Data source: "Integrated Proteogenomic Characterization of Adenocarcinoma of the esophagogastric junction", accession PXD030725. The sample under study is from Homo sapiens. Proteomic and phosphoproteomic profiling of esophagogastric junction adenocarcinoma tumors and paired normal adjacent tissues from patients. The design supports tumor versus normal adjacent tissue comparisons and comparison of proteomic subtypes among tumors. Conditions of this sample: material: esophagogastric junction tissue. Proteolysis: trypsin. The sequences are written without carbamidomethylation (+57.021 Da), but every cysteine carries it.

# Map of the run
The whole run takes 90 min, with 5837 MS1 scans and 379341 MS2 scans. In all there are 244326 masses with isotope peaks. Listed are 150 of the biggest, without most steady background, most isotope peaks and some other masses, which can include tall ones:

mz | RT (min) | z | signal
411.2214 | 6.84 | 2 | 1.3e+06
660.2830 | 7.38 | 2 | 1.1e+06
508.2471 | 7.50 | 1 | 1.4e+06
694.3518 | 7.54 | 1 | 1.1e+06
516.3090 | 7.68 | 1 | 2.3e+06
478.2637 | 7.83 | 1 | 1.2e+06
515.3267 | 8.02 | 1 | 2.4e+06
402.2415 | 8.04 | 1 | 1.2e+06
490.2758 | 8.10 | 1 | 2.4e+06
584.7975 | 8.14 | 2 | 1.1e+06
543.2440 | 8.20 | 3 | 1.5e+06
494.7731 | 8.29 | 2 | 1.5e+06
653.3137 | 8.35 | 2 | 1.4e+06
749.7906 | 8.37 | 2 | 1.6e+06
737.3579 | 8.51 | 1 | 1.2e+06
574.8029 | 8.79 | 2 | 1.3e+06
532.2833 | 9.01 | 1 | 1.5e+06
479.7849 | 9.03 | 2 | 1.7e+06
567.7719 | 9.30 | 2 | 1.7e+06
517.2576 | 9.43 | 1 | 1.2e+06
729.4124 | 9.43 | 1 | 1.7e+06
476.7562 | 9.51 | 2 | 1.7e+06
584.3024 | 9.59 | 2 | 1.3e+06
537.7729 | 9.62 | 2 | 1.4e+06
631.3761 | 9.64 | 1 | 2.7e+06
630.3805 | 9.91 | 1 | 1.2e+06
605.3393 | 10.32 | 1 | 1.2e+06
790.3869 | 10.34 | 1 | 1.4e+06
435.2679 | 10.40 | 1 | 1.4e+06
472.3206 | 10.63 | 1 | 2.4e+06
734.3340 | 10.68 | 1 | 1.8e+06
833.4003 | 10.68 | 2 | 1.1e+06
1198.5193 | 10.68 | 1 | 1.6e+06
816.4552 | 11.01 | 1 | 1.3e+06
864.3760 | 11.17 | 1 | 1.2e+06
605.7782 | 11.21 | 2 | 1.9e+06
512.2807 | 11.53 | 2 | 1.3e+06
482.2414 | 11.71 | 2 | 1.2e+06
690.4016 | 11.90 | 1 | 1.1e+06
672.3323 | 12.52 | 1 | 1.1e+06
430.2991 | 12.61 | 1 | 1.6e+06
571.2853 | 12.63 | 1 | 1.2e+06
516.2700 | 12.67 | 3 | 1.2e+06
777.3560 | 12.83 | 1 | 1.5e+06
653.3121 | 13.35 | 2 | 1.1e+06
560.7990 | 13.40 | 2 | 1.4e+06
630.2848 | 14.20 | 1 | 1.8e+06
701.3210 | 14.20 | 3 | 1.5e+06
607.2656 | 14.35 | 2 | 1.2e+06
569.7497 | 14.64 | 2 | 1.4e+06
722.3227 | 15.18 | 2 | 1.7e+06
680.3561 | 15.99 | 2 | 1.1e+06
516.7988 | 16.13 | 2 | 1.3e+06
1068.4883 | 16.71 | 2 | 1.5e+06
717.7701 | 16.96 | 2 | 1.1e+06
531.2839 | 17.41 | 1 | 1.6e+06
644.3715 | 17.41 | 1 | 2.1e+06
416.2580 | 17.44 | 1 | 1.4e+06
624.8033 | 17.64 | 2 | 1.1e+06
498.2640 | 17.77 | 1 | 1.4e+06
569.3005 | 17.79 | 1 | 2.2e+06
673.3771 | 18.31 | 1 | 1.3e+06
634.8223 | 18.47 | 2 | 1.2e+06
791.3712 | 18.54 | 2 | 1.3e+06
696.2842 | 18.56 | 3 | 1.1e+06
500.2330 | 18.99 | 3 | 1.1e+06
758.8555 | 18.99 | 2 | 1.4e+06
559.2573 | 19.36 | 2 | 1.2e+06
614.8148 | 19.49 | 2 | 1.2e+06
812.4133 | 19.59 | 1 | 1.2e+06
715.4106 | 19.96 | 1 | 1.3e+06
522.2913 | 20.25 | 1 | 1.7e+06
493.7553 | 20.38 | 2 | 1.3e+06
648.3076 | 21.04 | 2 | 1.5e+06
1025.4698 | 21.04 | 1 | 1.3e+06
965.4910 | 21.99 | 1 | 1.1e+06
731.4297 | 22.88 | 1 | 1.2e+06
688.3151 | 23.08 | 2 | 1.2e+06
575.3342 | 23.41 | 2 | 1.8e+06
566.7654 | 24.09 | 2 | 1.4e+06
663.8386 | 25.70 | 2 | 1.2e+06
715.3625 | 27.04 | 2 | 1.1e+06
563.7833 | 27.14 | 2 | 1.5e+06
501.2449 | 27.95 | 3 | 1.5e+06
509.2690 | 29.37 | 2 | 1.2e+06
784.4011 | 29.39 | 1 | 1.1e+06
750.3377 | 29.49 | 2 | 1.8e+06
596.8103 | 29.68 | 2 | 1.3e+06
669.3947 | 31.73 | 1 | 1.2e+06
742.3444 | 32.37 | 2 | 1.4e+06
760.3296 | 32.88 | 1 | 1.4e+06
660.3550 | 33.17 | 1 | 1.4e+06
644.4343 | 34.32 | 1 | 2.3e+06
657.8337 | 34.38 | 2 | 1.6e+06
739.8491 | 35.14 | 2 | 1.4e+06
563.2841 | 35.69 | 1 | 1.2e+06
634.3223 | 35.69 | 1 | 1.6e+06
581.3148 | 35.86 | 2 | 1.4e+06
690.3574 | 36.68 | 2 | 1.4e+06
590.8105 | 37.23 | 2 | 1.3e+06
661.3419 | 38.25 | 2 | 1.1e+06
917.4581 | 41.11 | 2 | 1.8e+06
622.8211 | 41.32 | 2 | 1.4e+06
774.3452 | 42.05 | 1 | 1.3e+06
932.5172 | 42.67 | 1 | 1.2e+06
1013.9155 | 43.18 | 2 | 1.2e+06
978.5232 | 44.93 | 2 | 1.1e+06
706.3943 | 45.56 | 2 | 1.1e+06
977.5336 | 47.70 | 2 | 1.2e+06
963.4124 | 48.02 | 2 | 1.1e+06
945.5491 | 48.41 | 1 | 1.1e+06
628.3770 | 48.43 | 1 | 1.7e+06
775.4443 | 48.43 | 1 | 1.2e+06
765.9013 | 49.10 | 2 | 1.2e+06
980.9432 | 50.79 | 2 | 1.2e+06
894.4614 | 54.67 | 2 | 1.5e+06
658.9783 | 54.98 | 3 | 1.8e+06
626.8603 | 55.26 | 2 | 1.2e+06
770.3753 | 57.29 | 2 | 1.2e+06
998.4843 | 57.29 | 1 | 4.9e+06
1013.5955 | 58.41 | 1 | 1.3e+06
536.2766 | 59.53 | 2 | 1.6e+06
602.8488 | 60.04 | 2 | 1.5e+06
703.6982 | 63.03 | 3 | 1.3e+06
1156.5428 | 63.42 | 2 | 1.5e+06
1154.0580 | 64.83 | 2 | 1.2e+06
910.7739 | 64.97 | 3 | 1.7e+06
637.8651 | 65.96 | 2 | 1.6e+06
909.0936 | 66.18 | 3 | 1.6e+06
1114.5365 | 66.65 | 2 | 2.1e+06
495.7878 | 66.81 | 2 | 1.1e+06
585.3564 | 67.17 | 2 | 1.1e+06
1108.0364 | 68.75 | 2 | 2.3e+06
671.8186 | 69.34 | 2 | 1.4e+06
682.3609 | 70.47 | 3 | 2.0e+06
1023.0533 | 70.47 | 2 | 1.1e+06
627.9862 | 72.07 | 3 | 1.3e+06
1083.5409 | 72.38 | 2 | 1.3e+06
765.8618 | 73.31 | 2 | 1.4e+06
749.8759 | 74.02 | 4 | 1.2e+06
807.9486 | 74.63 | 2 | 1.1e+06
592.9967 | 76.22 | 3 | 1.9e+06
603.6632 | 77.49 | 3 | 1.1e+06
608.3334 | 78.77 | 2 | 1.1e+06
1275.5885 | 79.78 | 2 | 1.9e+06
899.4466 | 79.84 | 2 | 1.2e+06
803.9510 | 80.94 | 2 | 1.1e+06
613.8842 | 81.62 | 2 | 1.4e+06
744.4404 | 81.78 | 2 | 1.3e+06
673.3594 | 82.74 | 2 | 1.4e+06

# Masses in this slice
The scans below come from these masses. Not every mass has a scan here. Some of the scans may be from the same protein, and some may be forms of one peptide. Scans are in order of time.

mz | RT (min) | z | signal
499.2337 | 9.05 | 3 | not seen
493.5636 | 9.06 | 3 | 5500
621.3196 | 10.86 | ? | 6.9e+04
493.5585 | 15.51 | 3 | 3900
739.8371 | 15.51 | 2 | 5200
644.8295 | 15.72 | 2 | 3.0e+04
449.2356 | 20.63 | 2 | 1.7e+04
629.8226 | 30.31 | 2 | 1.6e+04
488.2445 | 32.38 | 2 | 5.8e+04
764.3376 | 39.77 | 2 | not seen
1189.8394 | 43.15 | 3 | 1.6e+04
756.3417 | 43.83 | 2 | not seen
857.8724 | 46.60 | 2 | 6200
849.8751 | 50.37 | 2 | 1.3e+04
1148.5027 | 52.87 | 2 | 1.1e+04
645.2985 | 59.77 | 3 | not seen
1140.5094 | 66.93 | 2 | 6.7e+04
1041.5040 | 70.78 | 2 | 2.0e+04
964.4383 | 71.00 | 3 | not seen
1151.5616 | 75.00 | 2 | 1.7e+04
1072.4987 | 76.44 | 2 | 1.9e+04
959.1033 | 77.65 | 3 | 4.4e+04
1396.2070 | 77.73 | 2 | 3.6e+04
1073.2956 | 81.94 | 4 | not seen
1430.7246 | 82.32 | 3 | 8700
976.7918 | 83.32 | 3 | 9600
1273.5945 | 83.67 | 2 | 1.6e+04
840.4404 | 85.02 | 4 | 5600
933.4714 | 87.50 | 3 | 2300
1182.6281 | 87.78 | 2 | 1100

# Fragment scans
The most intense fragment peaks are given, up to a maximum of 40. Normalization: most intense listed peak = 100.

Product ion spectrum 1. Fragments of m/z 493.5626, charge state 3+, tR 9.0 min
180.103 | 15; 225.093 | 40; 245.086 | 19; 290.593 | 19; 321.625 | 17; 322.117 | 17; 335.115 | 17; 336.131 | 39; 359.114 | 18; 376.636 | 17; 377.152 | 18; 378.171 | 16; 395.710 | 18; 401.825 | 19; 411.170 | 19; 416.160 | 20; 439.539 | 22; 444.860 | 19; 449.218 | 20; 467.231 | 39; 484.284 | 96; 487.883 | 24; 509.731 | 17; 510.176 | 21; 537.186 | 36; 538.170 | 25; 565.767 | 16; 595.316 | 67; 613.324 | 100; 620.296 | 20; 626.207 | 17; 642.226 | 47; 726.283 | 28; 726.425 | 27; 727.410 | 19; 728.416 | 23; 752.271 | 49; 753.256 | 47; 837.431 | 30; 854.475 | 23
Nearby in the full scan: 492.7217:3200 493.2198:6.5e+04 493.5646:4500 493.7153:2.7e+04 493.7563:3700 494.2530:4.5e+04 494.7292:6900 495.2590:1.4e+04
Assignments: 484.284 [y(4)], 613.324 [y(5)], 726.425 [y(6)], 854.475 [y(7)], 538.170 [b(4)], 753.256 [b(6)], 595.316 [y(5)-H2O], 837.431 [y(7)-NH3], 510.176 [a(4)], 487.883 [precursor-NH3^3+]
Putative peptide: (pyro)-QEHCSQLESHLK 90%
From: Early endosome antigen 1 (EEA1, Q15075)

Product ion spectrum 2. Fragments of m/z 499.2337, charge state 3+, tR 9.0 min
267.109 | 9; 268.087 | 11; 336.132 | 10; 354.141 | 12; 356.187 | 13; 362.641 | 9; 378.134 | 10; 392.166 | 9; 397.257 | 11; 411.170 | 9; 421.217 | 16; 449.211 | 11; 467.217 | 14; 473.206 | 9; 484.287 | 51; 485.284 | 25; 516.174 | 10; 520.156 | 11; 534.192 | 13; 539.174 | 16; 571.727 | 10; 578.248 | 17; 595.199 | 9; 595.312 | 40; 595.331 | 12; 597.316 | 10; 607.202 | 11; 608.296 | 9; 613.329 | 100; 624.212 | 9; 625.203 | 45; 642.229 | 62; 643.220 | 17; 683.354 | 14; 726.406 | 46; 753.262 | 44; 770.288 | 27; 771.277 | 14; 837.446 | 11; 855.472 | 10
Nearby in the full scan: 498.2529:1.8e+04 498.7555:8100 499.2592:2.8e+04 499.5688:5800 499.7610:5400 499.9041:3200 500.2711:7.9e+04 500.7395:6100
Assignments: 397.257 [y(3)], 484.287 [y(4)], 613.329 [y(5)], 726.406 [y(6)], 642.229 [b(5)], 770.288 [b(6)], 837.446 [y(7)-NH3], 624.212 [b(5)-H2O], 625.203 [b(5)-NH3], 753.262 [b(6)-NH3], 267.109 [internal-EH], 336.132 [internal-ESH-H2O], 354.141 [internal-ESH]
Putative peptide: QEHCSQLESHLK 90%
From: Early endosome antigen 1 (EEA1, Q15075)

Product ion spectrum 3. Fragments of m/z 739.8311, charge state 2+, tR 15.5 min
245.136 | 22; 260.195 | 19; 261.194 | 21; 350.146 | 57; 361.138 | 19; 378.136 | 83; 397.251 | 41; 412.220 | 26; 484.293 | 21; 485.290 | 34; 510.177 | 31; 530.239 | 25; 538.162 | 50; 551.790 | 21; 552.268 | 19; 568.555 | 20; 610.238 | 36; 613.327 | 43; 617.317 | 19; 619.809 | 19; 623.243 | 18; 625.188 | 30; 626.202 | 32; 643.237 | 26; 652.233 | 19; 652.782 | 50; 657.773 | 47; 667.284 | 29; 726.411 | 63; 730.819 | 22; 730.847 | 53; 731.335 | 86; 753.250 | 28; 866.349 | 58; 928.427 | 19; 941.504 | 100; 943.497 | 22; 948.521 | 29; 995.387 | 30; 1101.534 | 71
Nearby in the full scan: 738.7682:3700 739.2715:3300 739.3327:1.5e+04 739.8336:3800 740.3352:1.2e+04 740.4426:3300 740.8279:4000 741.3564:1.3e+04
Same neutral mass as scan 1, in a different charge state, but 6 min later. The peaks in common include that scan's b(4), b(6), y(4), y(5) and y(6).
Assignments: 260.195 [y(2)], 397.251 [y(3)], 484.293 [y(4)], 613.327 [y(5)], 726.411 [y(6)], 941.504 [y(8)], 1101.534 [y(9)], 619.809 [y(10)^2+], 378.136 [b(3)], 538.162 [b(4)], 753.250 [b(6)], 866.349 [b(7)], 995.387 [b(8)], 610.238 [b(10)^2+], 657.773 [b(11)-H2O^2+], 350.146 [a(3)], 510.177 [a(4)], 730.819 [precursor-H2O^2+], 731.335 [precursor-NH3^2+]
Putative peptide: (pyro)-QEHCSQLESHLK 99%
From: Early endosome antigen 1 (EEA1, Q15075)

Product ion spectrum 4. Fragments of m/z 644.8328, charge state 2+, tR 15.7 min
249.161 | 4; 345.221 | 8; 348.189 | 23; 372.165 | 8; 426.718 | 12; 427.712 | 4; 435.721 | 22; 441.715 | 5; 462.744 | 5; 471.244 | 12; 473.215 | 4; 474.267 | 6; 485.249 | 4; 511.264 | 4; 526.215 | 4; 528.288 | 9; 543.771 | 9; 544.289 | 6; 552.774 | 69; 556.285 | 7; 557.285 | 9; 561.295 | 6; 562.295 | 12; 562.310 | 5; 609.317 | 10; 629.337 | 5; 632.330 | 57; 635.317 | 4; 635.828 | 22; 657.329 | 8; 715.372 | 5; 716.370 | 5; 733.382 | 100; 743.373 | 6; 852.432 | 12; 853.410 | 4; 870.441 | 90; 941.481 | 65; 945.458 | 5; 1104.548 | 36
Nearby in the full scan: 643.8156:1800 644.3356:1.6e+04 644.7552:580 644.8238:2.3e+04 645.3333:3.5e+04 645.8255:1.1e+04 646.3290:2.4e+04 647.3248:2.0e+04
Assignments: 345.221 [y(3)], 474.267 [y(4)], 561.295 [y(5)], 632.330 [y(6)], 733.382 [y(7)], 870.441 [y(8)], 435.721 [y(8)^2+], 941.481 [y(9)], 471.244 [y(9)^2+], 1104.548 [y(10)], 552.774 [y(10)^2+], 609.317 [y(11)^2+], 348.189 [b(3)], 556.285 [b(5)], 657.329 [b(6)], 715.372 [y(7)-H2O], 716.370 [y(7)-NH3], 852.432 [y(8)-H2O], 853.410 [y(8)-NH3], 426.718 [y(8)-H2O^2+], 543.771 [y(10)-H2O^2+], 528.288 [a(5)], 629.337 [a(6)], 635.828 [precursor-H2O^2+], 372.165 [internal-YAH], 473.215 [internal-YAHT], 485.249 [internal-IYAH]
Putative peptide: AIYAHTASEGLR 99%
From: Collagen alpha-1(XIV) chain (COL14A1, Q05707)

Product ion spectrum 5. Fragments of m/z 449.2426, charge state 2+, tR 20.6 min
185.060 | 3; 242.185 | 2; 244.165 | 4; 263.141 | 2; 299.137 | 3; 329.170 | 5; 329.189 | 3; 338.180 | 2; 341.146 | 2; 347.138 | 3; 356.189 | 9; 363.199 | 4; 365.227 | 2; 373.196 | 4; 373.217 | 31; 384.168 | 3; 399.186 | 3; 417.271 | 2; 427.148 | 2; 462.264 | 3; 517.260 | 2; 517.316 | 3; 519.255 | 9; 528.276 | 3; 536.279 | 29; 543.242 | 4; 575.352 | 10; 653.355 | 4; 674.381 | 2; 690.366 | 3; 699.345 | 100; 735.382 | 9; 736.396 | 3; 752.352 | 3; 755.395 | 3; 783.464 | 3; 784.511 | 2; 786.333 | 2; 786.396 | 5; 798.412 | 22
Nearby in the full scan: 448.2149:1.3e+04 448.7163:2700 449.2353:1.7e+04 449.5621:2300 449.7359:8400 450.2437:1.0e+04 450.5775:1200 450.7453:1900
Assignments: 373.217 [y(3)], 536.279 [y(4)], 699.345 [y(5)], 798.412 [y(6)], 356.189 [y(3)-NH3], 519.255 [y(4)-NH3], 263.141 [internal-VY]
Putative peptide: VVYYPTR 99%
From: Collagen alpha-1(XIV) chain (COL14A1, Q05707)

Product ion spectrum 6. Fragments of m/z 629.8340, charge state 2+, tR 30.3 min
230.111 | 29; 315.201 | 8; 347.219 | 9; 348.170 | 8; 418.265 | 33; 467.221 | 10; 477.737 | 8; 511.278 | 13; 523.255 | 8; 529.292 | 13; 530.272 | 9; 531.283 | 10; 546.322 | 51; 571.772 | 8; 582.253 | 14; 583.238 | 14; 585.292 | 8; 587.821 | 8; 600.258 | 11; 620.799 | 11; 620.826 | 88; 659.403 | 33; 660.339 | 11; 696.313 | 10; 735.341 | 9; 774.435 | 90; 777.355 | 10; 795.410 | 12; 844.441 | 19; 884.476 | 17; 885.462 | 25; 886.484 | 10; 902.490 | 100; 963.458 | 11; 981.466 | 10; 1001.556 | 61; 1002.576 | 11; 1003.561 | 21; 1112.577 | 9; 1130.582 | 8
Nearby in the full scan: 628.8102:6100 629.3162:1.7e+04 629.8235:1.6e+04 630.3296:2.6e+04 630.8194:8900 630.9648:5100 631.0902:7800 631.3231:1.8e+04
Assignments: 418.265 [y(4)], 546.322 [y(5)], 659.403 [y(6)], 774.435 [y(7)], 902.490 [y(8)], 1001.556 [y(9)], 600.258 [b(5)], 529.292 [y(5)-NH3], 884.476 [y(8)-H2O], 885.462 [y(8)-NH3], 467.221 [b(4)-H2O], 582.253 [b(5)-H2O], 583.238 [b(5)-NH3], 696.313 [b(6)-NH3], 981.466 [b(9)-H2O], 230.111 [a(2)], 620.826 [precursor-H2O^2+]
Putative peptide: QEVQDLQASLK 99%
From: Early endosome antigen 1 (EEA1, Q15075)

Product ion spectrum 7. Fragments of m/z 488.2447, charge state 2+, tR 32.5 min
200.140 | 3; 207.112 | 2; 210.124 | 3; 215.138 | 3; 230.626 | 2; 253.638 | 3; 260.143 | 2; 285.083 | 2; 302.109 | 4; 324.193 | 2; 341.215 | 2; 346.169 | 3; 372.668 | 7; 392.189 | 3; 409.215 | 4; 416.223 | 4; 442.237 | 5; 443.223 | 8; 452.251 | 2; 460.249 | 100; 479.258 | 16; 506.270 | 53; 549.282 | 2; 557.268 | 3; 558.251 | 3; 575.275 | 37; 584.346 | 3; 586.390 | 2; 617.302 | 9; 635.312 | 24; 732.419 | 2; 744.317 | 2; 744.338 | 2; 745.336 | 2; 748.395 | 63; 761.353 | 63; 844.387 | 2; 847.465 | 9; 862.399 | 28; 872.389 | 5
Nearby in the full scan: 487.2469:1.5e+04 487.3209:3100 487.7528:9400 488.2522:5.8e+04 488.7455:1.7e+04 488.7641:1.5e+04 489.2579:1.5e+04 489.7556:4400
Assignments: 460.249 [y(4)], 230.626 [y(4)^2+], 575.275 [y(5)], 761.353 [y(6)], 862.399 [y(7)], 215.138 [b(2)], 346.169 [y(3)-NH3], 442.237 [y(4)-H2O], 443.223 [y(4)-NH3], 557.268 [y(5)-H2O], 558.251 [y(5)-NH3], 372.668 [y(6)-NH3^2+], 844.387 [y(7)-H2O]
Putative peptide: LTWDPTSR 99%
From: Collagen alpha-1(XIV) chain (COL14A1, Q05707)

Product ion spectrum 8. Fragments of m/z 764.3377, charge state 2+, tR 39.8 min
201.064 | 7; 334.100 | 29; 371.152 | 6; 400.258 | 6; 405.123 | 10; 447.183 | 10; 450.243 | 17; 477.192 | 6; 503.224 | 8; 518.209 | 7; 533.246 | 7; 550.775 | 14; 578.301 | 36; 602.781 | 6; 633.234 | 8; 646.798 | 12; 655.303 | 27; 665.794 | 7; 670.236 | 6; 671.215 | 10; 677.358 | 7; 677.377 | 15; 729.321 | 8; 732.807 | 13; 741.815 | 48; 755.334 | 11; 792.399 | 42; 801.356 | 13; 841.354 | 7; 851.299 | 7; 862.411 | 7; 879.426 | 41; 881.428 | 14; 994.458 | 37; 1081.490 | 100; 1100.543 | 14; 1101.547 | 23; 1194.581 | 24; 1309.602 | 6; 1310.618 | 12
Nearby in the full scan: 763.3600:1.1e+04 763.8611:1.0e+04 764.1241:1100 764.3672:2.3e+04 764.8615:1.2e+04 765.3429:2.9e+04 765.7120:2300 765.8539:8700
Assignments: 450.243 [y(3)], 578.301 [y(4)], 677.377 [y(5)], 792.399 [y(6)], 879.426 [y(7)], 994.458 [y(8)], 1081.490 [y(9)], 1194.581 [y(10)], 1309.602 [y(11)], 655.303 [y(11)^2+], 334.100 [b(2)], 447.183 [b(3)], 851.299 [b(7)], 862.411 [y(7)-NH3], 646.798 [y(11)-NH3^2+], 755.334 [precursor-H2O^2+], 405.123 [internal-SDSD]
Putative peptide: W(diox)DISDSDVQQFR 90%
From: Collagen alpha-1(XIV) chain (COL14A1, Q05707)

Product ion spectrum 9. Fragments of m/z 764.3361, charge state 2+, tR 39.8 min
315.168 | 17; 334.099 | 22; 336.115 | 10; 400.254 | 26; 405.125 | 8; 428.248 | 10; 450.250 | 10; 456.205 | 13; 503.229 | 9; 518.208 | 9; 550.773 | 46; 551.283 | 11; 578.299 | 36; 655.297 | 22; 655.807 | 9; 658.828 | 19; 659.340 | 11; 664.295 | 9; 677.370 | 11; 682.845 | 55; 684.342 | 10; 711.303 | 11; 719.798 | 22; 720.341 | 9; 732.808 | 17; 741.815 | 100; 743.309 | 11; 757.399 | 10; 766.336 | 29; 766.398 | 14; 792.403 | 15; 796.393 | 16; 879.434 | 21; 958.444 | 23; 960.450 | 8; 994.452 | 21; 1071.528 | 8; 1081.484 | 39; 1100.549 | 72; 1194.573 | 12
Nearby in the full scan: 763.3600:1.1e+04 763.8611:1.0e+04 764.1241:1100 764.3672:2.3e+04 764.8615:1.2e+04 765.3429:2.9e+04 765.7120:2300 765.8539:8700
The same precursor as scan 8 and at about the same time. Recurring here: scan 8's y(4), y(5), y(6), y(7), y(8), y(9), y(10) and y(11)^2+.
Assignments: 450.250 [y(3)], 578.299 [y(4)], 677.370 [y(5)], 792.403 [y(6)], 879.434 [y(7)], 994.452 [y(8)], 1081.484 [y(9)], 1194.573 [y(10)], 655.297 [y(11)^2+], 334.099 [b(2)], 405.125 [internal-SDSD]
Putative peptide: W(diox)DISDSDVQQFR 90%
From: Collagen alpha-1(XIV) chain (COL14A1, Q05707)

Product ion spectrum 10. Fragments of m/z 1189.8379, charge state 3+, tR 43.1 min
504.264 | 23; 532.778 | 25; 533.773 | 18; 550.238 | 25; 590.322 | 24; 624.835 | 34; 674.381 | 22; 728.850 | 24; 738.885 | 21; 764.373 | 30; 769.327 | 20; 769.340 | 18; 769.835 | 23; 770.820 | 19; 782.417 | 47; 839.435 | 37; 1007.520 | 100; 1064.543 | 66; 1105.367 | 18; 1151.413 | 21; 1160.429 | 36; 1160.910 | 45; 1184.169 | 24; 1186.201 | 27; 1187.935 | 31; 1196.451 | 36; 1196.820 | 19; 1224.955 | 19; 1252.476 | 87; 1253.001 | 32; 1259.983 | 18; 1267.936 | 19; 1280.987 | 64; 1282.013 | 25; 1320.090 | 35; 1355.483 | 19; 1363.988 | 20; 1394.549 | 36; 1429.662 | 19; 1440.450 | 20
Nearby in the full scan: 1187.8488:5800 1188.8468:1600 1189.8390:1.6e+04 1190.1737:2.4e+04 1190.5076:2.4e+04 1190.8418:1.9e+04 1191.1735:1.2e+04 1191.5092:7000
Assignments: 782.417 [y(8)], 839.435 [y(9)], 1007.520 [y(11)], 504.264 [y(11)^2+], 1064.543 [y(12)], 532.778 [y(12)^2+], 624.835 [y(14)^2+], 738.885 [y(16)^2+], 1160.429 [b(20)^2+], 1252.476 [b(22)^2+], 1280.987 [b(23)^2+], 1151.413 [b(20)-H2O^2+], 1184.169 [precursor-NH3^3+]
Putative peptide: DDESCPDLPHSCSCSETNEVALGPAGPP(ox)GGP(ox)GLR 35%
From: Collagen alpha-1(XIV) chain (COL14A1, Q05707), if the peptide is right

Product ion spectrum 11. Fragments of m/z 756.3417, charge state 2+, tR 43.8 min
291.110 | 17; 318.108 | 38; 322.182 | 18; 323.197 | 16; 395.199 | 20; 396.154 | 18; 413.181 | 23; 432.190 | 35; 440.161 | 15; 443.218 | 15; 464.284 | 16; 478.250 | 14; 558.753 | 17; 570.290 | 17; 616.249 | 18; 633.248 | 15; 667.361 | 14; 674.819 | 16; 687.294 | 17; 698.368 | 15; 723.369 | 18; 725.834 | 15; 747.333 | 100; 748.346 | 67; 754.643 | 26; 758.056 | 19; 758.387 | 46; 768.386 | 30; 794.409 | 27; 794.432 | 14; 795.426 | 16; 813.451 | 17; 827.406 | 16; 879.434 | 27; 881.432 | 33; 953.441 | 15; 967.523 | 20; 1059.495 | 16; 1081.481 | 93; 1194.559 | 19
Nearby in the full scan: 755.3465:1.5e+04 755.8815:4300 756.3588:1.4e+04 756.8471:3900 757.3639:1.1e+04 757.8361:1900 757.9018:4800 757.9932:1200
Assignments: 322.182 [y(2)], 879.434 [y(7)], 1081.481 [y(9)], 1194.559 [y(10)], 318.108 [b(2)], 633.248 [b(5)], 413.181 [b(3)-H2O], 747.333 [precursor-H2O^2+]
Putative peptide: W(ox)DISDSDVQQFR 35%
From: Collagen alpha-1(XIV) chain (COL14A1, Q05707), if the peptide is right

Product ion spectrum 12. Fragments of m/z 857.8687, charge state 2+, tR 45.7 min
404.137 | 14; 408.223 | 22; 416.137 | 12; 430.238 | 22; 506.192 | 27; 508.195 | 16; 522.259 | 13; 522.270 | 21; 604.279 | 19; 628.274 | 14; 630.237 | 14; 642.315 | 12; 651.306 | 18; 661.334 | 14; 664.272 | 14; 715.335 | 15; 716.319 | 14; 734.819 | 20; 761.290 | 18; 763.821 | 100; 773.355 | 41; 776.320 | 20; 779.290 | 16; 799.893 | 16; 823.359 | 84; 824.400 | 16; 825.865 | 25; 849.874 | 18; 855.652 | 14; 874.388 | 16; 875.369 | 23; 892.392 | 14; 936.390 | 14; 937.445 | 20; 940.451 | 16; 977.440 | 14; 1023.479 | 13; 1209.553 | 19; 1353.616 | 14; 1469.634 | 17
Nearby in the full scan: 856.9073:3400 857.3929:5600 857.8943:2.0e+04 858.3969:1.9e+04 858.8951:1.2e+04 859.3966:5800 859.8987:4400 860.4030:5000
Assignments: 408.223 [y(3)], 522.270 [y(4)], 651.306 [y(5)], 823.359 [y(7)], 1023.479 [y(9)], 1209.553 [y(10)], 1353.616 [y(12)], 734.819 [y(13)^2+], 506.192 [b(5)], 779.290 [b(7)], 892.392 [b(8)], 628.274 [b(6)-CH4SO], 761.290 [b(7)-H2O], 874.388 [b(8)-H2O]
Putative peptide: M(ox)VDGSWSIGDENFNK 99%
From: Collagen alpha-1(XIV) chain (COL14A1, Q05707)

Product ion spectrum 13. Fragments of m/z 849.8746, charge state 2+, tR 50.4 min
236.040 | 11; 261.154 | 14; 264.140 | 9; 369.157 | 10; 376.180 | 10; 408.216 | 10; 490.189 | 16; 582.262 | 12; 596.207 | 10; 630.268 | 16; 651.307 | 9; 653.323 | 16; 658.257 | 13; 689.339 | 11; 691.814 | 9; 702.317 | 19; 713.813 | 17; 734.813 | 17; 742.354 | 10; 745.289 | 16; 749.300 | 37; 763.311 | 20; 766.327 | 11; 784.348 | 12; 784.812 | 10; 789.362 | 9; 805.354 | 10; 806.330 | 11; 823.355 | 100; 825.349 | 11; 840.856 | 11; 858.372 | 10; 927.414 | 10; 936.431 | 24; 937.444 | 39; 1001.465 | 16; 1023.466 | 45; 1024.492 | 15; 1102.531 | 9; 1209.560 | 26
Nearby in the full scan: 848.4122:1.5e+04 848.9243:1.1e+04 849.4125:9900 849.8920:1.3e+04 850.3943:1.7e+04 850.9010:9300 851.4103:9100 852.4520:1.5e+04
Against scan 12, the neutral mass is about 15.99 Da lighter. The peaks in common include that scan's y(3), y(5), y(7), y(9), y(10) and y(13)^2+. Moved by the same mass: scan 12's b(7) to 763.311.
Assignments: 261.154 [y(2)], 408.216 [y(3)], 651.307 [y(5)], 766.327 [y(6)], 823.355 [y(7)], 936.431 [y(8)], 1023.466 [y(9)], 1209.560 [y(10)], 734.813 [y(13)^2+], 784.348 [y(14)^2+], 490.189 [b(5)], 763.311 [b(7)], 749.300 [y(6)-NH3], 805.354 [y(7)-H2O], 806.330 [y(7)-NH3], 658.257 [b(6)-H2O], 745.289 [b(7)-H2O], 858.372 [b(8)-H2O], 840.856 [precursor-H2O^2+]
Putative peptide: MVDGSWSIGDENFNK 99%
From: Collagen alpha-1(XIV) chain (COL14A1, Q05707)

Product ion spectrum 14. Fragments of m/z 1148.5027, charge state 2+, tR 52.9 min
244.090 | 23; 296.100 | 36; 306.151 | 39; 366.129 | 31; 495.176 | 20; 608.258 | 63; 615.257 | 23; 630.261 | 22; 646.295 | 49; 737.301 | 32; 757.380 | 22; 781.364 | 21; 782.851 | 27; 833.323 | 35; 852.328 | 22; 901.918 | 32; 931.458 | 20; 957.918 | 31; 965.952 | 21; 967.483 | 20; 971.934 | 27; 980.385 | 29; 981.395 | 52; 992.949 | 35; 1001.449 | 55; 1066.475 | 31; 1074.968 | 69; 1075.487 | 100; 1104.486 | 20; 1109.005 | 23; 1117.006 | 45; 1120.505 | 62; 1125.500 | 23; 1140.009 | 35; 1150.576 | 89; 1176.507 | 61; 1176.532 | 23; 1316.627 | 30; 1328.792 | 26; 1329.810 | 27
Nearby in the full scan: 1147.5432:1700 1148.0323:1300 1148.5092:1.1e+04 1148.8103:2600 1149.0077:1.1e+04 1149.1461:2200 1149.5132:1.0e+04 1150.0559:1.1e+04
Assignments: 366.129 [y(3)], 495.176 [y(4)], 608.258 [y(5)], 737.301 [y(6)], 852.328 [y(7)], 980.385 [y(8)], 1176.507 [y(10)], 306.151 [b(3)], 646.295 [b(6)], 1120.505 [b(10)], 1316.627 [b(12)], 965.952 [b(17)^2+], 1074.968 [b(19)^2+], 1104.486 [y(19)-NH3^2+], 992.949 [b(18)-NH3^2+], 1066.475 [b(19)-NH3^2+]
Putative peptide: APHPDQPEFTPVQDELEAM(ox)E 99%
From: Collagen alpha-1(XIV) chain (COL14A1, Q05707)

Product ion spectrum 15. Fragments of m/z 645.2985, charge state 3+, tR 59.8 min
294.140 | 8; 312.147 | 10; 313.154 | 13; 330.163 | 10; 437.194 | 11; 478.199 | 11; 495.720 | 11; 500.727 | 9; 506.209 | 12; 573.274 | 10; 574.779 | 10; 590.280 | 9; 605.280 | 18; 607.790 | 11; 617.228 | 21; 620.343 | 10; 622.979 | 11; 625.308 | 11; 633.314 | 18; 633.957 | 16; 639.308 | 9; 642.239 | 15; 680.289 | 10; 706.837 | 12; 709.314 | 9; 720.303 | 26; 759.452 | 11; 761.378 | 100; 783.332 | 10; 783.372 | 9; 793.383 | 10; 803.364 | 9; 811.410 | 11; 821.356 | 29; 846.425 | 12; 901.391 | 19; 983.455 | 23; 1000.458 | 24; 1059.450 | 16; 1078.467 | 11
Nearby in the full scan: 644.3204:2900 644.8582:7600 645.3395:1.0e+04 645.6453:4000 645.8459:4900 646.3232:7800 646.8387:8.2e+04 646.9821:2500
Assignments: 506.209 [y(4)], 605.280 [y(5)], 720.303 [y(6)], 821.356 [y(7)], 901.391 [b(7)], 1000.458 [b(8)], 500.727 [b(8)^2+], 607.790 [b(10)^2+], 639.308 [precursor-H2O^3+], 330.163 [internal-LTD]
Putative peptide: EDCVHFLVLTDVCGNR 90%
From: DENN domain-containing protein 3 (DENND3, A2RUS2)

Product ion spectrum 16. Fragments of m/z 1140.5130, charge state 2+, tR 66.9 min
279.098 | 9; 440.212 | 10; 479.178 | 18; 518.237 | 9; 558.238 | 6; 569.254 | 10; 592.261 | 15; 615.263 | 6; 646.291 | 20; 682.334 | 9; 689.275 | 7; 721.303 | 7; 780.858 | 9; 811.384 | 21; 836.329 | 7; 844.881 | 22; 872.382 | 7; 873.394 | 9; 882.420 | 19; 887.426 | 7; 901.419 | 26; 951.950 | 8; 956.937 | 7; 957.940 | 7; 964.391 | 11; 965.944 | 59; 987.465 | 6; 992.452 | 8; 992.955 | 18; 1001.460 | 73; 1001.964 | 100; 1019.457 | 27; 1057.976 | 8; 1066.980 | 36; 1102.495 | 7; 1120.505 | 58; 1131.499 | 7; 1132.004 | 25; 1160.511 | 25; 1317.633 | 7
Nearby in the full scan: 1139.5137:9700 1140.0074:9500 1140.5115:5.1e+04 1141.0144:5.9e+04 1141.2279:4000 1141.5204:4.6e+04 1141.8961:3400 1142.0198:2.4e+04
Relative to scan 14, the neutral mass is about 15.98 Da lighter. Shared peaks include scan 14's b(6), b(10) and b(17)^2+. Moved by the same mass, divided by the ion's charge: that scan's b(19)^2+ to 1066.980, y(8) to 964.391, y(10) to 1160.511.
Assignments: 279.098 [y(2)], 479.178 [y(4)], 592.261 [y(5)], 721.303 [y(6)], 836.329 [y(7)], 964.391 [y(8)], 1160.511 [y(10)], 518.237 [b(5)], 646.291 [b(6)], 872.382 [b(8)], 1019.457 [b(9)], 1120.505 [b(10)], 844.881 [b(15)^2+], 901.419 [b(16)^2+], 965.944 [b(17)^2+], 1001.460 [b(18)^2+], 1066.980 [b(19)^2+], 1102.495 [b(10)-H2O], 956.937 [b(17)-H2O^2+], 992.452 [b(18)-H2O^2+], 992.955 [b(18)-NH3^2+], 1057.976 [b(19)-H2O^2+], 1131.499 [precursor-H2O^2+], 1132.004 [precursor-NH3^2+], 440.212 [internal-PVQD], 569.254 [internal-PVQDE], 682.334 [internal-PVQDEL], 1001.964 [b(18)^2+ isotope]
Putative peptide: APHPDQPEFTPVQDELEAME 99%
From: Collagen alpha-1(XIV) chain (COL14A1, Q05707)

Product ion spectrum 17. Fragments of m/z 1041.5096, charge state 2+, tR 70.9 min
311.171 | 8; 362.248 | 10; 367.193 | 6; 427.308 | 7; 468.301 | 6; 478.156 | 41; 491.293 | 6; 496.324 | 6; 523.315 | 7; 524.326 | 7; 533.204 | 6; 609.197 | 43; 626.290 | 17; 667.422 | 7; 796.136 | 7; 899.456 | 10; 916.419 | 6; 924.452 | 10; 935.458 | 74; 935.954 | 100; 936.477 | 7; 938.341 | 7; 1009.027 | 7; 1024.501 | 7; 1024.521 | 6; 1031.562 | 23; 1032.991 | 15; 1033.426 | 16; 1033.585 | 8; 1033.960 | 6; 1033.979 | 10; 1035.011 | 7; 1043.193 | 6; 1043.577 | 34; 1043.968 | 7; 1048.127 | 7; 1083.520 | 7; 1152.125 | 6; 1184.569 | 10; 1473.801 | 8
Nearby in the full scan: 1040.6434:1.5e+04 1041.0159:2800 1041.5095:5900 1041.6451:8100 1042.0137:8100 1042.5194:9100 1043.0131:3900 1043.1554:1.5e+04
Assignments: 1031.562 [y(9)], 1473.801 [y(13)], 924.452 [y(16)^2+], 478.156 [b(4)], 609.197 [b(5)], 938.341 [b(8)], 1033.426 [b(9)-H2O], 1032.991 [precursor-NH3^2+]
Putative peptide: M(ox)SNEMPMTLPETTLETLK 85%
From: DENN domain-containing protein 3 (DENND3, A2RUS2)

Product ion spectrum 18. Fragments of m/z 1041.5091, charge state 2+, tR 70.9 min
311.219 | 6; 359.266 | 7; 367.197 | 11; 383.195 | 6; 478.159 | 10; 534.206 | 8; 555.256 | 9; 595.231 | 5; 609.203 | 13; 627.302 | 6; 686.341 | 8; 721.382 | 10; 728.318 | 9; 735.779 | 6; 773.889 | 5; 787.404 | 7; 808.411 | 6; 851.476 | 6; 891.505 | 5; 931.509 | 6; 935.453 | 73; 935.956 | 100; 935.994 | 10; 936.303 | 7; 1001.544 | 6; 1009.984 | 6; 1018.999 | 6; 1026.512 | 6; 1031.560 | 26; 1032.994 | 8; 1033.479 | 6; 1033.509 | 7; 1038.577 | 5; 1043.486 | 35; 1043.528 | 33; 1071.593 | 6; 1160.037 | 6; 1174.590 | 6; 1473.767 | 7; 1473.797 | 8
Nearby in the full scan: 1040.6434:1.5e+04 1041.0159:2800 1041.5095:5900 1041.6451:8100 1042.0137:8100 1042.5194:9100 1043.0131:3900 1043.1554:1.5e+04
Same precursor as scan 17 and at about the same time. Shared peaks include scan 17's b(4), b(5), y(9) and y(13).
Assignments: 1031.560 [y(9)], 1473.797 [y(13)], 478.159 [b(4)], 609.203 [b(5)], 1032.994 [precursor-NH3^2+]
Putative peptide: M(ox)SNEMPMTLPETTLETLK 50%; else MSNEM(ox)PMTLPETTLETLK 5%
From: DENN domain-containing protein 3 (DENND3, A2RUS2), if the peptide is right

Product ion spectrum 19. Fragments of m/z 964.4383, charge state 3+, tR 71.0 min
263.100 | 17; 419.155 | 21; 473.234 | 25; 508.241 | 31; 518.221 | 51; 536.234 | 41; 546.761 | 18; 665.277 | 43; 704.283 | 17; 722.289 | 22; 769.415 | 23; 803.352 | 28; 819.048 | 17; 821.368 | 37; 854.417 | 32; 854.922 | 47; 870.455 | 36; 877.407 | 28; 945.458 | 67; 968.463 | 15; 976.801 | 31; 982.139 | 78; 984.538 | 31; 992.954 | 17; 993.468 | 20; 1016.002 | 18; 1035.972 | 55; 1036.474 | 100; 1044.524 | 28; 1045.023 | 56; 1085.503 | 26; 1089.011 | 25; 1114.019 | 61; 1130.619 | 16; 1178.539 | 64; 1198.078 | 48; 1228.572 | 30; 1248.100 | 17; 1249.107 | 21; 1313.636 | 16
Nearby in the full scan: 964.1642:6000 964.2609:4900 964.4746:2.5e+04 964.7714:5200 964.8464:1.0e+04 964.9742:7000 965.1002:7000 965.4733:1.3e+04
Assignments: 945.458 [y(7)], 473.234 [y(7)^2+], 854.417 [y(14)^2+], 1035.972 [y(17)^2+], 1085.503 [y(18)^2+], 1114.019 [y(19)^2+], 1178.539 [y(20)^2+], 263.100 [b(2)], 536.234 [b(5)], 665.277 [b(6)], 821.368 [b(8)], 419.155 [b(4)-H2O], 518.221 [b(5)-H2O], 704.283 [b(7)-H2O], 803.352 [b(8)-H2O], 508.241 [a(5)], 854.922 [y(14)^2+ isotope], 1036.474 [y(17)^2+ isotope]
Putative peptide: DFSSVEGVSM(ox)EPGTFNVFPCYQLHK 90%
From: Collagen alpha-1(XIV) chain (COL14A1, Q05707)

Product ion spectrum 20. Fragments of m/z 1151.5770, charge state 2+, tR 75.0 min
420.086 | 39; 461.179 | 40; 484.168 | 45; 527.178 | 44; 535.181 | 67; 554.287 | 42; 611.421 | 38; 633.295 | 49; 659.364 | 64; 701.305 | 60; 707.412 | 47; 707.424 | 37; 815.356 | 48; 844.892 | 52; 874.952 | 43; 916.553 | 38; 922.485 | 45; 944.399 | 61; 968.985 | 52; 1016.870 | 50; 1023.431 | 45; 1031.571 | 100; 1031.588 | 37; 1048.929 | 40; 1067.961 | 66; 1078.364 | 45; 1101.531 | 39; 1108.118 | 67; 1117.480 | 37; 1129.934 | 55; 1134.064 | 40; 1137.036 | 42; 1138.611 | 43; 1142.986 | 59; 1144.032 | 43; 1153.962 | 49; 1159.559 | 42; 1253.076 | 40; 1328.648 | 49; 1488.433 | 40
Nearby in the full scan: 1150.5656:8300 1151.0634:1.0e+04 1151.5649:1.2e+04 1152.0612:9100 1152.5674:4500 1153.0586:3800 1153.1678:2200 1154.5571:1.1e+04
Assignments: 916.553 [y(8)], 1031.571 [y(9)], 922.485 [y(16)^2+], 701.305 [b(7)], 815.356 [b(8)], 944.399 [b(9)]
Putative peptide: NADGTEINEVEVDPITTFPLK 75%
From: Collagen alpha-1(XIV) chain (COL14A1, Q05707), if the peptide is right

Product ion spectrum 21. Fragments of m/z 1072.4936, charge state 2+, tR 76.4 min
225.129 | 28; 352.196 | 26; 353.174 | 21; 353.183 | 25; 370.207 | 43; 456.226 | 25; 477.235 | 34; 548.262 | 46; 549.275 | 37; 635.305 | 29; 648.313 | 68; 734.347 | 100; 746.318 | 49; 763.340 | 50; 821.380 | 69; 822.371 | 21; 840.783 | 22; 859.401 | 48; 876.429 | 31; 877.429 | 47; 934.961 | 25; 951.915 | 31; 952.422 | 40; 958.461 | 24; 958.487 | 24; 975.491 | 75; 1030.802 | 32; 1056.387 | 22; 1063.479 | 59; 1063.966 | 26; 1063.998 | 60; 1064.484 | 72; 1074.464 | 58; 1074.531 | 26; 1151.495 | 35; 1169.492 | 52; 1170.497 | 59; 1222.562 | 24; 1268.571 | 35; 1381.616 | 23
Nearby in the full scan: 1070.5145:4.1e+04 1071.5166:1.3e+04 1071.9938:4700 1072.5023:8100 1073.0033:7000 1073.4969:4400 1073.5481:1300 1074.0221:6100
Assignments: 477.235 [y(4)], 548.262 [y(5)], 734.347 [y(6)], 821.380 [y(7)], 1169.492 [y(10)], 1268.571 [y(11)], 1381.616 [y(12)], 822.371 [y(14)^2+], 951.915 [y(16)^2+], 370.207 [b(3)], 648.313 [b(5)], 763.340 [b(6)], 876.429 [b(7)], 975.491 [b(8)], 1222.562 [b(10)], 1151.495 [y(10)-H2O], 352.196 [b(3)-H2O], 353.183 [b(3)-NH3], 746.318 [b(6)-NH3], 859.401 [b(7)-NH3], 958.461 [b(8)-NH3], 1063.479 [precursor-H2O^2+], 1063.966 [precursor-NH3^2+], 952.422 [y(16)^2+ isotope], 1170.497 [y(10) isotope]
Putative peptide: QLQMFDIVCSTSWANTDK 99%
From: Collagen alpha-1(XIV) chain (COL14A1, Q05707)

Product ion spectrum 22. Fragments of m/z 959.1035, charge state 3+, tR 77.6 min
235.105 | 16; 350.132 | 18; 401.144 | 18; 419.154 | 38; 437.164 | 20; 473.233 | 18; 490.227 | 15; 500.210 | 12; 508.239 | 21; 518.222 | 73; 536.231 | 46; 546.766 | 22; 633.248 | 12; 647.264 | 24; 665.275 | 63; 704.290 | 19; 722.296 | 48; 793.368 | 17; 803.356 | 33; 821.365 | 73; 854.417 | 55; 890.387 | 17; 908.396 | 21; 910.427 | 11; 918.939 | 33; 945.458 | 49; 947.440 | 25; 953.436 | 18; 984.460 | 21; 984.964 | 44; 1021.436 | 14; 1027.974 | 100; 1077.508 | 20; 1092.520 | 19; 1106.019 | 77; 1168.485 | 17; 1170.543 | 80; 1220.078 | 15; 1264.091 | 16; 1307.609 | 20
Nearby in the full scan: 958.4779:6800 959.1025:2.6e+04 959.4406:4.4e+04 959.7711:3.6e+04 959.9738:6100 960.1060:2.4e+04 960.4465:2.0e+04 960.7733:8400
Relative to scan 19, this peptide measures about 16.00 Da lighter. The peaks in common include that scan's b(5), b(6), b(8), y(7), y(7)^2+ and y(14)^2+. Shifted by that mass, divided by the ion's charge: scan 19's y(17)^2+ to 1027.974, y(18)^2+ to 1077.508, y(19)^2+ to 1106.019, y(20)^2+ to 1170.543.
Assignments: 945.458 [y(7)], 473.233 [y(7)^2+], 1092.520 [y(8)], 546.766 [y(8)^2+], 854.417 [y(14)^2+], 918.939 [y(15)^2+], 984.460 [y(16)^2+], 1027.974 [y(17)^2+], 1077.508 [y(18)^2+], 1106.019 [y(19)^2+], 1170.543 [y(20)^2+], 1220.078 [y(21)^2+], 350.132 [b(3)], 437.164 [b(4)], 536.231 [b(5)], 665.275 [b(6)], 722.296 [b(7)], 821.365 [b(8)], 908.396 [b(9)], 1168.485 [b(11)], 910.427 [y(15)-NH3^2+], 419.154 [b(4)-H2O], 518.222 [b(5)-H2O], 647.264 [b(6)-H2O], 704.290 [b(7)-H2O], 803.356 [b(8)-H2O], 890.387 [b(9)-H2O], 1021.436 [b(10)-H2O], 235.105 [a(2)], 508.239 [a(5)], 793.368 [a(8)], 953.436 [precursor-NH3^3+], 984.964 [y(16)^2+ isotope]
Putative peptide: DFSSVEGVSMEPGTFNVFPCYQLHK 90%
From: Collagen alpha-1(XIV) chain (COL14A1, Q05707)

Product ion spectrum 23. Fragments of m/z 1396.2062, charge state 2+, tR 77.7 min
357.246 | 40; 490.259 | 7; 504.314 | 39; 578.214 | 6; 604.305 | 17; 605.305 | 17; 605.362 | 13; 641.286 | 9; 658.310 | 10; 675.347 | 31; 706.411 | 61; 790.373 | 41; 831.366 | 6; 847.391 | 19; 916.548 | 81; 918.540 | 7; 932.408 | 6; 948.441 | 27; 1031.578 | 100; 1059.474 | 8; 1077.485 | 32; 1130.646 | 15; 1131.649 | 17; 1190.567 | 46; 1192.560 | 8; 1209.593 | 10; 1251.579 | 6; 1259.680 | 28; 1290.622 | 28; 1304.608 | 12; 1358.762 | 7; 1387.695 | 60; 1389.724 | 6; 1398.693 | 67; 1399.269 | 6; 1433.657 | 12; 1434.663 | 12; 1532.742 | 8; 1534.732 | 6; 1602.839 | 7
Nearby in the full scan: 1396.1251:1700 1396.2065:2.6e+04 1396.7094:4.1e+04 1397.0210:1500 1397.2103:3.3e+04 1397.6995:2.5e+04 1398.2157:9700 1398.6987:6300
Assignments: 357.246 [y(3)], 504.314 [y(4)], 605.362 [y(5)], 706.411 [y(6)], 916.548 [y(8)], 1031.578 [y(9)], 1130.646 [y(10)], 1259.680 [y(11)], 1358.762 [y(12)], 490.259 [b(4)], 604.305 [b(5)], 675.347 [b(6)], 790.373 [b(7)], 847.391 [b(8)], 948.441 [b(9)], 1077.485 [b(10)], 1190.567 [b(11)], 1304.608 [b(12)], 1433.657 [b(13)], 1532.742 [b(14)], 658.310 [b(6)-NH3], 1059.474 [b(10)-H2O], 1387.695 [precursor-NH3^2+], 1131.649 [y(10) isotope], 1434.663 [b(13) isotope]
Putative peptide: IVYNNADGTEINEVEVDPITTFPLK 99%
From: Collagen alpha-1(XIV) chain (COL14A1, Q05707)

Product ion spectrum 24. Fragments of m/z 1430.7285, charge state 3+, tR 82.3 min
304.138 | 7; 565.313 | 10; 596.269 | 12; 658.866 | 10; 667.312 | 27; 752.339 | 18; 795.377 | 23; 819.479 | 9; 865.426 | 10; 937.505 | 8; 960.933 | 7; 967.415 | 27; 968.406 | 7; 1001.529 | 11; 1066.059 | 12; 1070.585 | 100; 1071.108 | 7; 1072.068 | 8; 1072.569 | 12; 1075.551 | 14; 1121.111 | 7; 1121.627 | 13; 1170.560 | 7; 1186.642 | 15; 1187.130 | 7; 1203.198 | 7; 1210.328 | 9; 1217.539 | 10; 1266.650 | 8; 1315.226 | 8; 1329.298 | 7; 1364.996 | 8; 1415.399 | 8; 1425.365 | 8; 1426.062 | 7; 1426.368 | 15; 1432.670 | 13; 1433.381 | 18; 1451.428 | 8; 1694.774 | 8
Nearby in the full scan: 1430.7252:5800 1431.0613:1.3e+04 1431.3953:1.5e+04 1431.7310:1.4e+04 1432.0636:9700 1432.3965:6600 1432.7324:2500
Assignments: 752.339 [y(6)], 865.426 [y(7)], 1075.551 [y(9)], 658.866 [y(11)^2+], 1070.585 [y(19)^2+], 596.269 [b(5)], 667.312 [b(6)], 795.377 [b(7)], 967.415 [b(9)], 1186.642 [y(10)-NH3]
Putative peptide: VTYMTAQGDPEEEVIGTVMVPGSQNNLLLKPLLPDTEYK 60%
From: Collagen alpha-1(XIV) chain (COL14A1, Q05707), if the peptide is right

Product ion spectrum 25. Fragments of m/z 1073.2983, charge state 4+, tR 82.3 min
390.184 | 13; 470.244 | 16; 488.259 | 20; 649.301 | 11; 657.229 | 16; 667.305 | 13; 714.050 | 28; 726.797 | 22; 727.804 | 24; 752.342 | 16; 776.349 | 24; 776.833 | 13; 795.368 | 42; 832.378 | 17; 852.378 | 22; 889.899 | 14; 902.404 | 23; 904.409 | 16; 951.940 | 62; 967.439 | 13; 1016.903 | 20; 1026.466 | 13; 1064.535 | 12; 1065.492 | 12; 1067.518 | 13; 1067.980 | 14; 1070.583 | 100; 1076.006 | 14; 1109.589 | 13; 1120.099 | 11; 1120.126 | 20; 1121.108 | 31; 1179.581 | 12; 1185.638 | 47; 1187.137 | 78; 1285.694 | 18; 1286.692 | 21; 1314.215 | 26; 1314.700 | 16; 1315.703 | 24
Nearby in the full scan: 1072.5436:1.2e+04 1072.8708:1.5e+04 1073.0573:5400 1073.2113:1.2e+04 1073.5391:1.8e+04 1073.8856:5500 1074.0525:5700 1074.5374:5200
Assignments: 752.342 [y(6)], 1070.583 [y(19)^2+], 714.050 [y(19)^3+], 1120.126 [y(20)^2+], 1185.638 [y(21)^2+], 1285.694 [y(23)^2+], 1314.215 [y(24)^2+], 667.305 [b(6)], 795.368 [b(7)], 852.378 [b(8)], 649.301 [b(6)-H2O]
Putative peptide: VTYMTAQGDPEEEVIGTVMVPGSQNNLLLKPLLPDTEYK 60%
From: Collagen alpha-1(XIV) chain (COL14A1, Q05707), if the peptide is right

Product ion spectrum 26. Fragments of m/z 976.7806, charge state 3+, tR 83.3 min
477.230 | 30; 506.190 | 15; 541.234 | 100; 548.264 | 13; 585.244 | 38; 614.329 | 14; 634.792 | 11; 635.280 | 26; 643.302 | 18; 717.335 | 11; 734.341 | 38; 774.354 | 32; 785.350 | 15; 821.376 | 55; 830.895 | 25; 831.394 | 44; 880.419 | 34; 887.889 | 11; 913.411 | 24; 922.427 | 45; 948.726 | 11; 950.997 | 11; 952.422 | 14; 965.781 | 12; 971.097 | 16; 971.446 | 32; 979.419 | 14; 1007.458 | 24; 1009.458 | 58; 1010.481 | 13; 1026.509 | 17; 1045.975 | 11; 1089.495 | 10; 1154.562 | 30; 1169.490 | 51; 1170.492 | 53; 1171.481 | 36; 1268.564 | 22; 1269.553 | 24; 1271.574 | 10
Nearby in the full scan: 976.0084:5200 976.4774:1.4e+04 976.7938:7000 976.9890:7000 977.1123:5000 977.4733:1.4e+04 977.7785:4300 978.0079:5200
Compared with scan 21, this peptide measures about 784.35 Da heavier. Shared peaks include scan 21's y(4), y(5), y(6), y(7), y(10) and y(11). Shifted by that mass: that scan's b(3) to 1154.562 (b(12) here).
Assignments: 477.230 [y(4)], 548.264 [y(5)], 734.341 [y(6)], 821.376 [y(7)], 922.427 [y(8)], 1009.458 [y(9)], 1169.490 [y(10)], 585.244 [y(10)^2+], 1268.564 [y(11)], 634.792 [y(11)^2+], 887.889 [y(15)^2+], 541.234 [b(7)], 785.350 [b(9)], 913.411 [b(10)], 1026.509 [b(11)], 1154.562 [b(12)], 971.097 [precursor-NH3^3+], 614.329 [internal-PFQLQ], 1170.492 [y(10) isotope]
Putative peptide: GPGGNSAPFQLQMFDIVCSTSWANTDK 99%
From: Collagen alpha-1(XIV) chain (COL14A1, Q05707)

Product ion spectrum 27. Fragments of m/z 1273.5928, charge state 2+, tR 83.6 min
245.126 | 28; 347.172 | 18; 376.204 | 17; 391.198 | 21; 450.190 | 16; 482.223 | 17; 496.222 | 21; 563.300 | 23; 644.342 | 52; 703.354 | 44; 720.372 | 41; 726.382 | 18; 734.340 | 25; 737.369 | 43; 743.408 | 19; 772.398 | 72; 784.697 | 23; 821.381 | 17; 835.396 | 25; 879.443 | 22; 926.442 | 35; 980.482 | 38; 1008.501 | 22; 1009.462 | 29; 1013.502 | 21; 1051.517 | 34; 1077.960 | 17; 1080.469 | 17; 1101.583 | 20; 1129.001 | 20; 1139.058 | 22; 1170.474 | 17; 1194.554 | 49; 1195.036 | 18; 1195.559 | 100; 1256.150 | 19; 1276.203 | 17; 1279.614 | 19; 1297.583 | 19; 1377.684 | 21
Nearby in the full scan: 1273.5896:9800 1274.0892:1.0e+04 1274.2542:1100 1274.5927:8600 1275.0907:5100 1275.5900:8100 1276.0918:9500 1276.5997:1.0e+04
Relative to scan 26, the neutral mass is about 382.15 Da lighter. The peaks in common include scan 26's y(6), y(7) and y(9). Moved by the same mass: scan 26's b(12) to 772.398 (b(7) here).
Assignments: 734.340 [y(6)], 821.381 [y(7)], 1009.462 [y(9)], 1194.554 [y(20)^2+], 644.342 [b(6)], 772.398 [b(7)], 1377.684 [b(12)]
Putative peptide: SAPFQLQMFDIVCSTSWANTDK 75%
From: Collagen alpha-1(XIV) chain (COL14A1, Q05707), if the peptide is right

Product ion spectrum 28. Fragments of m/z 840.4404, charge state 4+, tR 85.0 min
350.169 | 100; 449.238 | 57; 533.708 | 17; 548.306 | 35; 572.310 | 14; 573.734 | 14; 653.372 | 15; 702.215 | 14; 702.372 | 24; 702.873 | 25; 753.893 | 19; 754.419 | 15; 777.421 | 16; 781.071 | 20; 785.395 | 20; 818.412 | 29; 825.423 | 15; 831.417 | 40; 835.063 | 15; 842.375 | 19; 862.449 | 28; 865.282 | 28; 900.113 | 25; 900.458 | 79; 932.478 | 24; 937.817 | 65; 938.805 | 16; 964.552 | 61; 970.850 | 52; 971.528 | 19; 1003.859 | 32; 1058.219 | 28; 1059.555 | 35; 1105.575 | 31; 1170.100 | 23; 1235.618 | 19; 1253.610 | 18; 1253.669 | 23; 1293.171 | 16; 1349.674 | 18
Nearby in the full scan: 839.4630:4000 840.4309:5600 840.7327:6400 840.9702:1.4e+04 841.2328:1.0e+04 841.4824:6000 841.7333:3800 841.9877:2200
Assignments: 653.372 [y(5)], 754.419 [y(6)], 964.552 [y(8)], 702.372 [y(12)^2+], 1105.575 [y(19)^2+], 1170.100 [y(20)^2+], 1235.618 [y(21)^2+], 1349.674 [y(23)^2+], 900.113 [y(23)^3+], 937.817 [y(24)^3+], 970.850 [y(25)^3+], 1003.859 [y(26)^3+], 1058.219 [y(27)^3+], 350.169 [b(3)], 449.238 [b(4)], 548.306 [b(5)], 831.417 [b(22)^3+], 702.873 [y(12)^2+ isotope]
Putative peptide: SVYVVLDLMESDLHQIIHSSQPLTLEHVR 90%
From: Mitogen-activated protein kinase 7 (MAPK7, Q13164)

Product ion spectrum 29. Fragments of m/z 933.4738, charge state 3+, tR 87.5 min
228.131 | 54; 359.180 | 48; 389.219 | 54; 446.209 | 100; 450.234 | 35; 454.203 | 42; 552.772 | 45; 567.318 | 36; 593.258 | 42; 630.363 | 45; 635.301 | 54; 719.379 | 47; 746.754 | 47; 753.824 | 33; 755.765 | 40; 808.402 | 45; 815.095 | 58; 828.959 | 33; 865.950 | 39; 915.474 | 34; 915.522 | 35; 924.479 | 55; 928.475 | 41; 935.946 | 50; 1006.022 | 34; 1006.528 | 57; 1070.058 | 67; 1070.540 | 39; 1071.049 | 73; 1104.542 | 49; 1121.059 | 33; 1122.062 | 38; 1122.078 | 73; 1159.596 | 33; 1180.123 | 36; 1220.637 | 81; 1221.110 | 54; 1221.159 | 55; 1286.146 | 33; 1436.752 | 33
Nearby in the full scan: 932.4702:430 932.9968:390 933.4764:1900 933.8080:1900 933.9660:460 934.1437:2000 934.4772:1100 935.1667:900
Assignments: 1104.542 [y(10)], 552.772 [y(10)^2+], 1070.058 [y(19)^2+], 1220.637 [y(22)^2+], 1286.146 [y(23)^2+], 228.131 [b(2)], 359.180 [b(3)], 446.209 [b(4)], 915.474 [y(17)-NH3^2+], 389.219 [internal-AVFA]
Putative peptide: NLMSLTEYQIAVFAIYAHTASEGLR 60%
From: Collagen alpha-1(XIV) chain (COL14A1, Q05707), if the peptide is right

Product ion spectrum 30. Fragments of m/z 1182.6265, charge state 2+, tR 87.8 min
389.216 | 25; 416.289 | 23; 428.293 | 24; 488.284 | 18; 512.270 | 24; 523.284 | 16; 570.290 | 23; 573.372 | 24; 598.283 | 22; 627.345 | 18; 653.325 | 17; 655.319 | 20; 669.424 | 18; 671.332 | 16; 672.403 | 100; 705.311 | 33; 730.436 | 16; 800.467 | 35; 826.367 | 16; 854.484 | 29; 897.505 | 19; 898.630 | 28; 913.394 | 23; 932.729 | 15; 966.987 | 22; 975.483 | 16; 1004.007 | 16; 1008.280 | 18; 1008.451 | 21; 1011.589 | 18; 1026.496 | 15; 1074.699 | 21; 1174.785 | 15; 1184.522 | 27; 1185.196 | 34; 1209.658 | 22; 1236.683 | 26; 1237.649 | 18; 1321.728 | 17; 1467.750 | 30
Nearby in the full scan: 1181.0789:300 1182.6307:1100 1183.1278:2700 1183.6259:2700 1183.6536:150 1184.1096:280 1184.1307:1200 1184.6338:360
Assignments: 523.284 [y(4)], 826.367 [y(7)], 913.394 [y(8)], 1026.496 [y(9)], 1467.750 [y(13)], 570.290 [b(6)], 671.332 [b(7)], 897.505 [b(9)], 653.325 [b(7)-H2O], 1321.728 [b(13)-NH3]
Putative peptide: VGADINTILITNLLSGMDYNVK 90%
From: Collagen alpha-1(XIV) chain (COL14A1, Q05707)

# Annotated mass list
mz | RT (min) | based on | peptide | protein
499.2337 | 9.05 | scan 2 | QEHCSQLESHLK | EEA1
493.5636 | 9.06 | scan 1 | (pyro)-QEHCSQLESHLK | EEA1
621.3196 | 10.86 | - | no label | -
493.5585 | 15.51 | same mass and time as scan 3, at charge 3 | (pyro)-QEHCSQLESHLK | EEA1
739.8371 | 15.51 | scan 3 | (pyro)-QEHCSQLESHLK | EEA1
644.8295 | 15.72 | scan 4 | AIYAHTASEGLR | COL14A1
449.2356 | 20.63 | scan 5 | VVYYPTR | COL14A1
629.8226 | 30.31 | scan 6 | QEVQDLQASLK | EEA1
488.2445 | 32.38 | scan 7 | LTWDPTSR | COL14A1
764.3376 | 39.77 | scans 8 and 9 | W(diox)DISDSDVQQFR | COL14A1
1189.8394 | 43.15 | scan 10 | DDESCPDLPHSCSCSETNEVALGPAGPP(ox)GGP(ox)GLR (only a guess) | COL14A1, if the peptide is right
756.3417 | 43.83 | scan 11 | W(ox)DISDSDVQQFR (only a guess) | COL14A1, if the peptide is right
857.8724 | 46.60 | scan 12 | M(ox)VDGSWSIGDENFNK | COL14A1
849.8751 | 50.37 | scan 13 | MVDGSWSIGDENFNK | COL14A1
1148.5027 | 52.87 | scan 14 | APHPDQPEFTPVQDELEAM(ox)E | COL14A1
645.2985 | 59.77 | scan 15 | EDCVHFLVLTDVCGNR | DENND3
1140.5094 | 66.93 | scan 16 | APHPDQPEFTPVQDELEAME | COL14A1
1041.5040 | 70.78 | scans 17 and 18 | M(ox)SNEMPMTLPETTLETLK | DENND3
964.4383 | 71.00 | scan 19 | DFSSVEGVSM(ox)EPGTFNVFPCYQLHK | COL14A1
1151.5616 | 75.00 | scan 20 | NADGTEINEVEVDPITTFPLK (uncertain) | COL14A1, if the peptide is right
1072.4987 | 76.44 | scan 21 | QLQMFDIVCSTSWANTDK | COL14A1
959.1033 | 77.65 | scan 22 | DFSSVEGVSMEPGTFNVFPCYQLHK | COL14A1
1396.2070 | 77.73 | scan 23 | IVYNNADGTEINEVEVDPITTFPLK | COL14A1
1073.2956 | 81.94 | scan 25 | VTYMTAQGDPEEEVIGTVMVPGSQNNLLLKPLLPDTEYK (uncertain) | COL14A1, if the peptide is right
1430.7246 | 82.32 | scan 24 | VTYMTAQGDPEEEVIGTVMVPGSQNNLLLKPLLPDTEYK (uncertain) | COL14A1, if the peptide is right
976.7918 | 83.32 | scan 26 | GPGGNSAPFQLQMFDIVCSTSWANTDK | COL14A1
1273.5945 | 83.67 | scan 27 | SAPFQLQMFDIVCSTSWANTDK (uncertain) | COL14A1, if the peptide is right
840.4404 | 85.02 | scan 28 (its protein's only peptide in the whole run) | SVYVVLDLMESDLHQIIHSSQPLTLEHVR | MAPK7 (rests on one peptide)
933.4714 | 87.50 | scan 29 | NLMSLTEYQIAVFAIYAHTASEGLR (uncertain) | COL14A1, if the peptide is right
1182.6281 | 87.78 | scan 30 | VGADINTILITNLLSGMDYNVK | COL14A1

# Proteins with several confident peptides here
- Scans 1, 2, 3 and 6: 2 peptides of Early endosome antigen 1 (EEA1, Q15075). These scans cover residues 90-100 and 701-712 of its 1411 residues.
- Scans 4, 5, 7, 8, 9, 12, 13, 14, 16, 19, 21, 22, 23, 26 and 30: 11 peptides of Collagen alpha-1(XIV) chain (COL14A1, Q05707). These scans cover residues 385-391, 424-435, 553-560, 567-591, 755-766, 877-898, 1036-1050, 1242-1266, 1405-1431 and 1771-1790 of its 1796 residues. Scans 10, 11, 20, 24, 25, 27 and 29 may belong here too.
- Scans 15 and 17: 2 peptides of DENN domain-containing protein 3 (DENND3, A2RUS2). These scans cover residues 59-74 and 862-879 of its 1198 residues. Scan 18 may belong here too.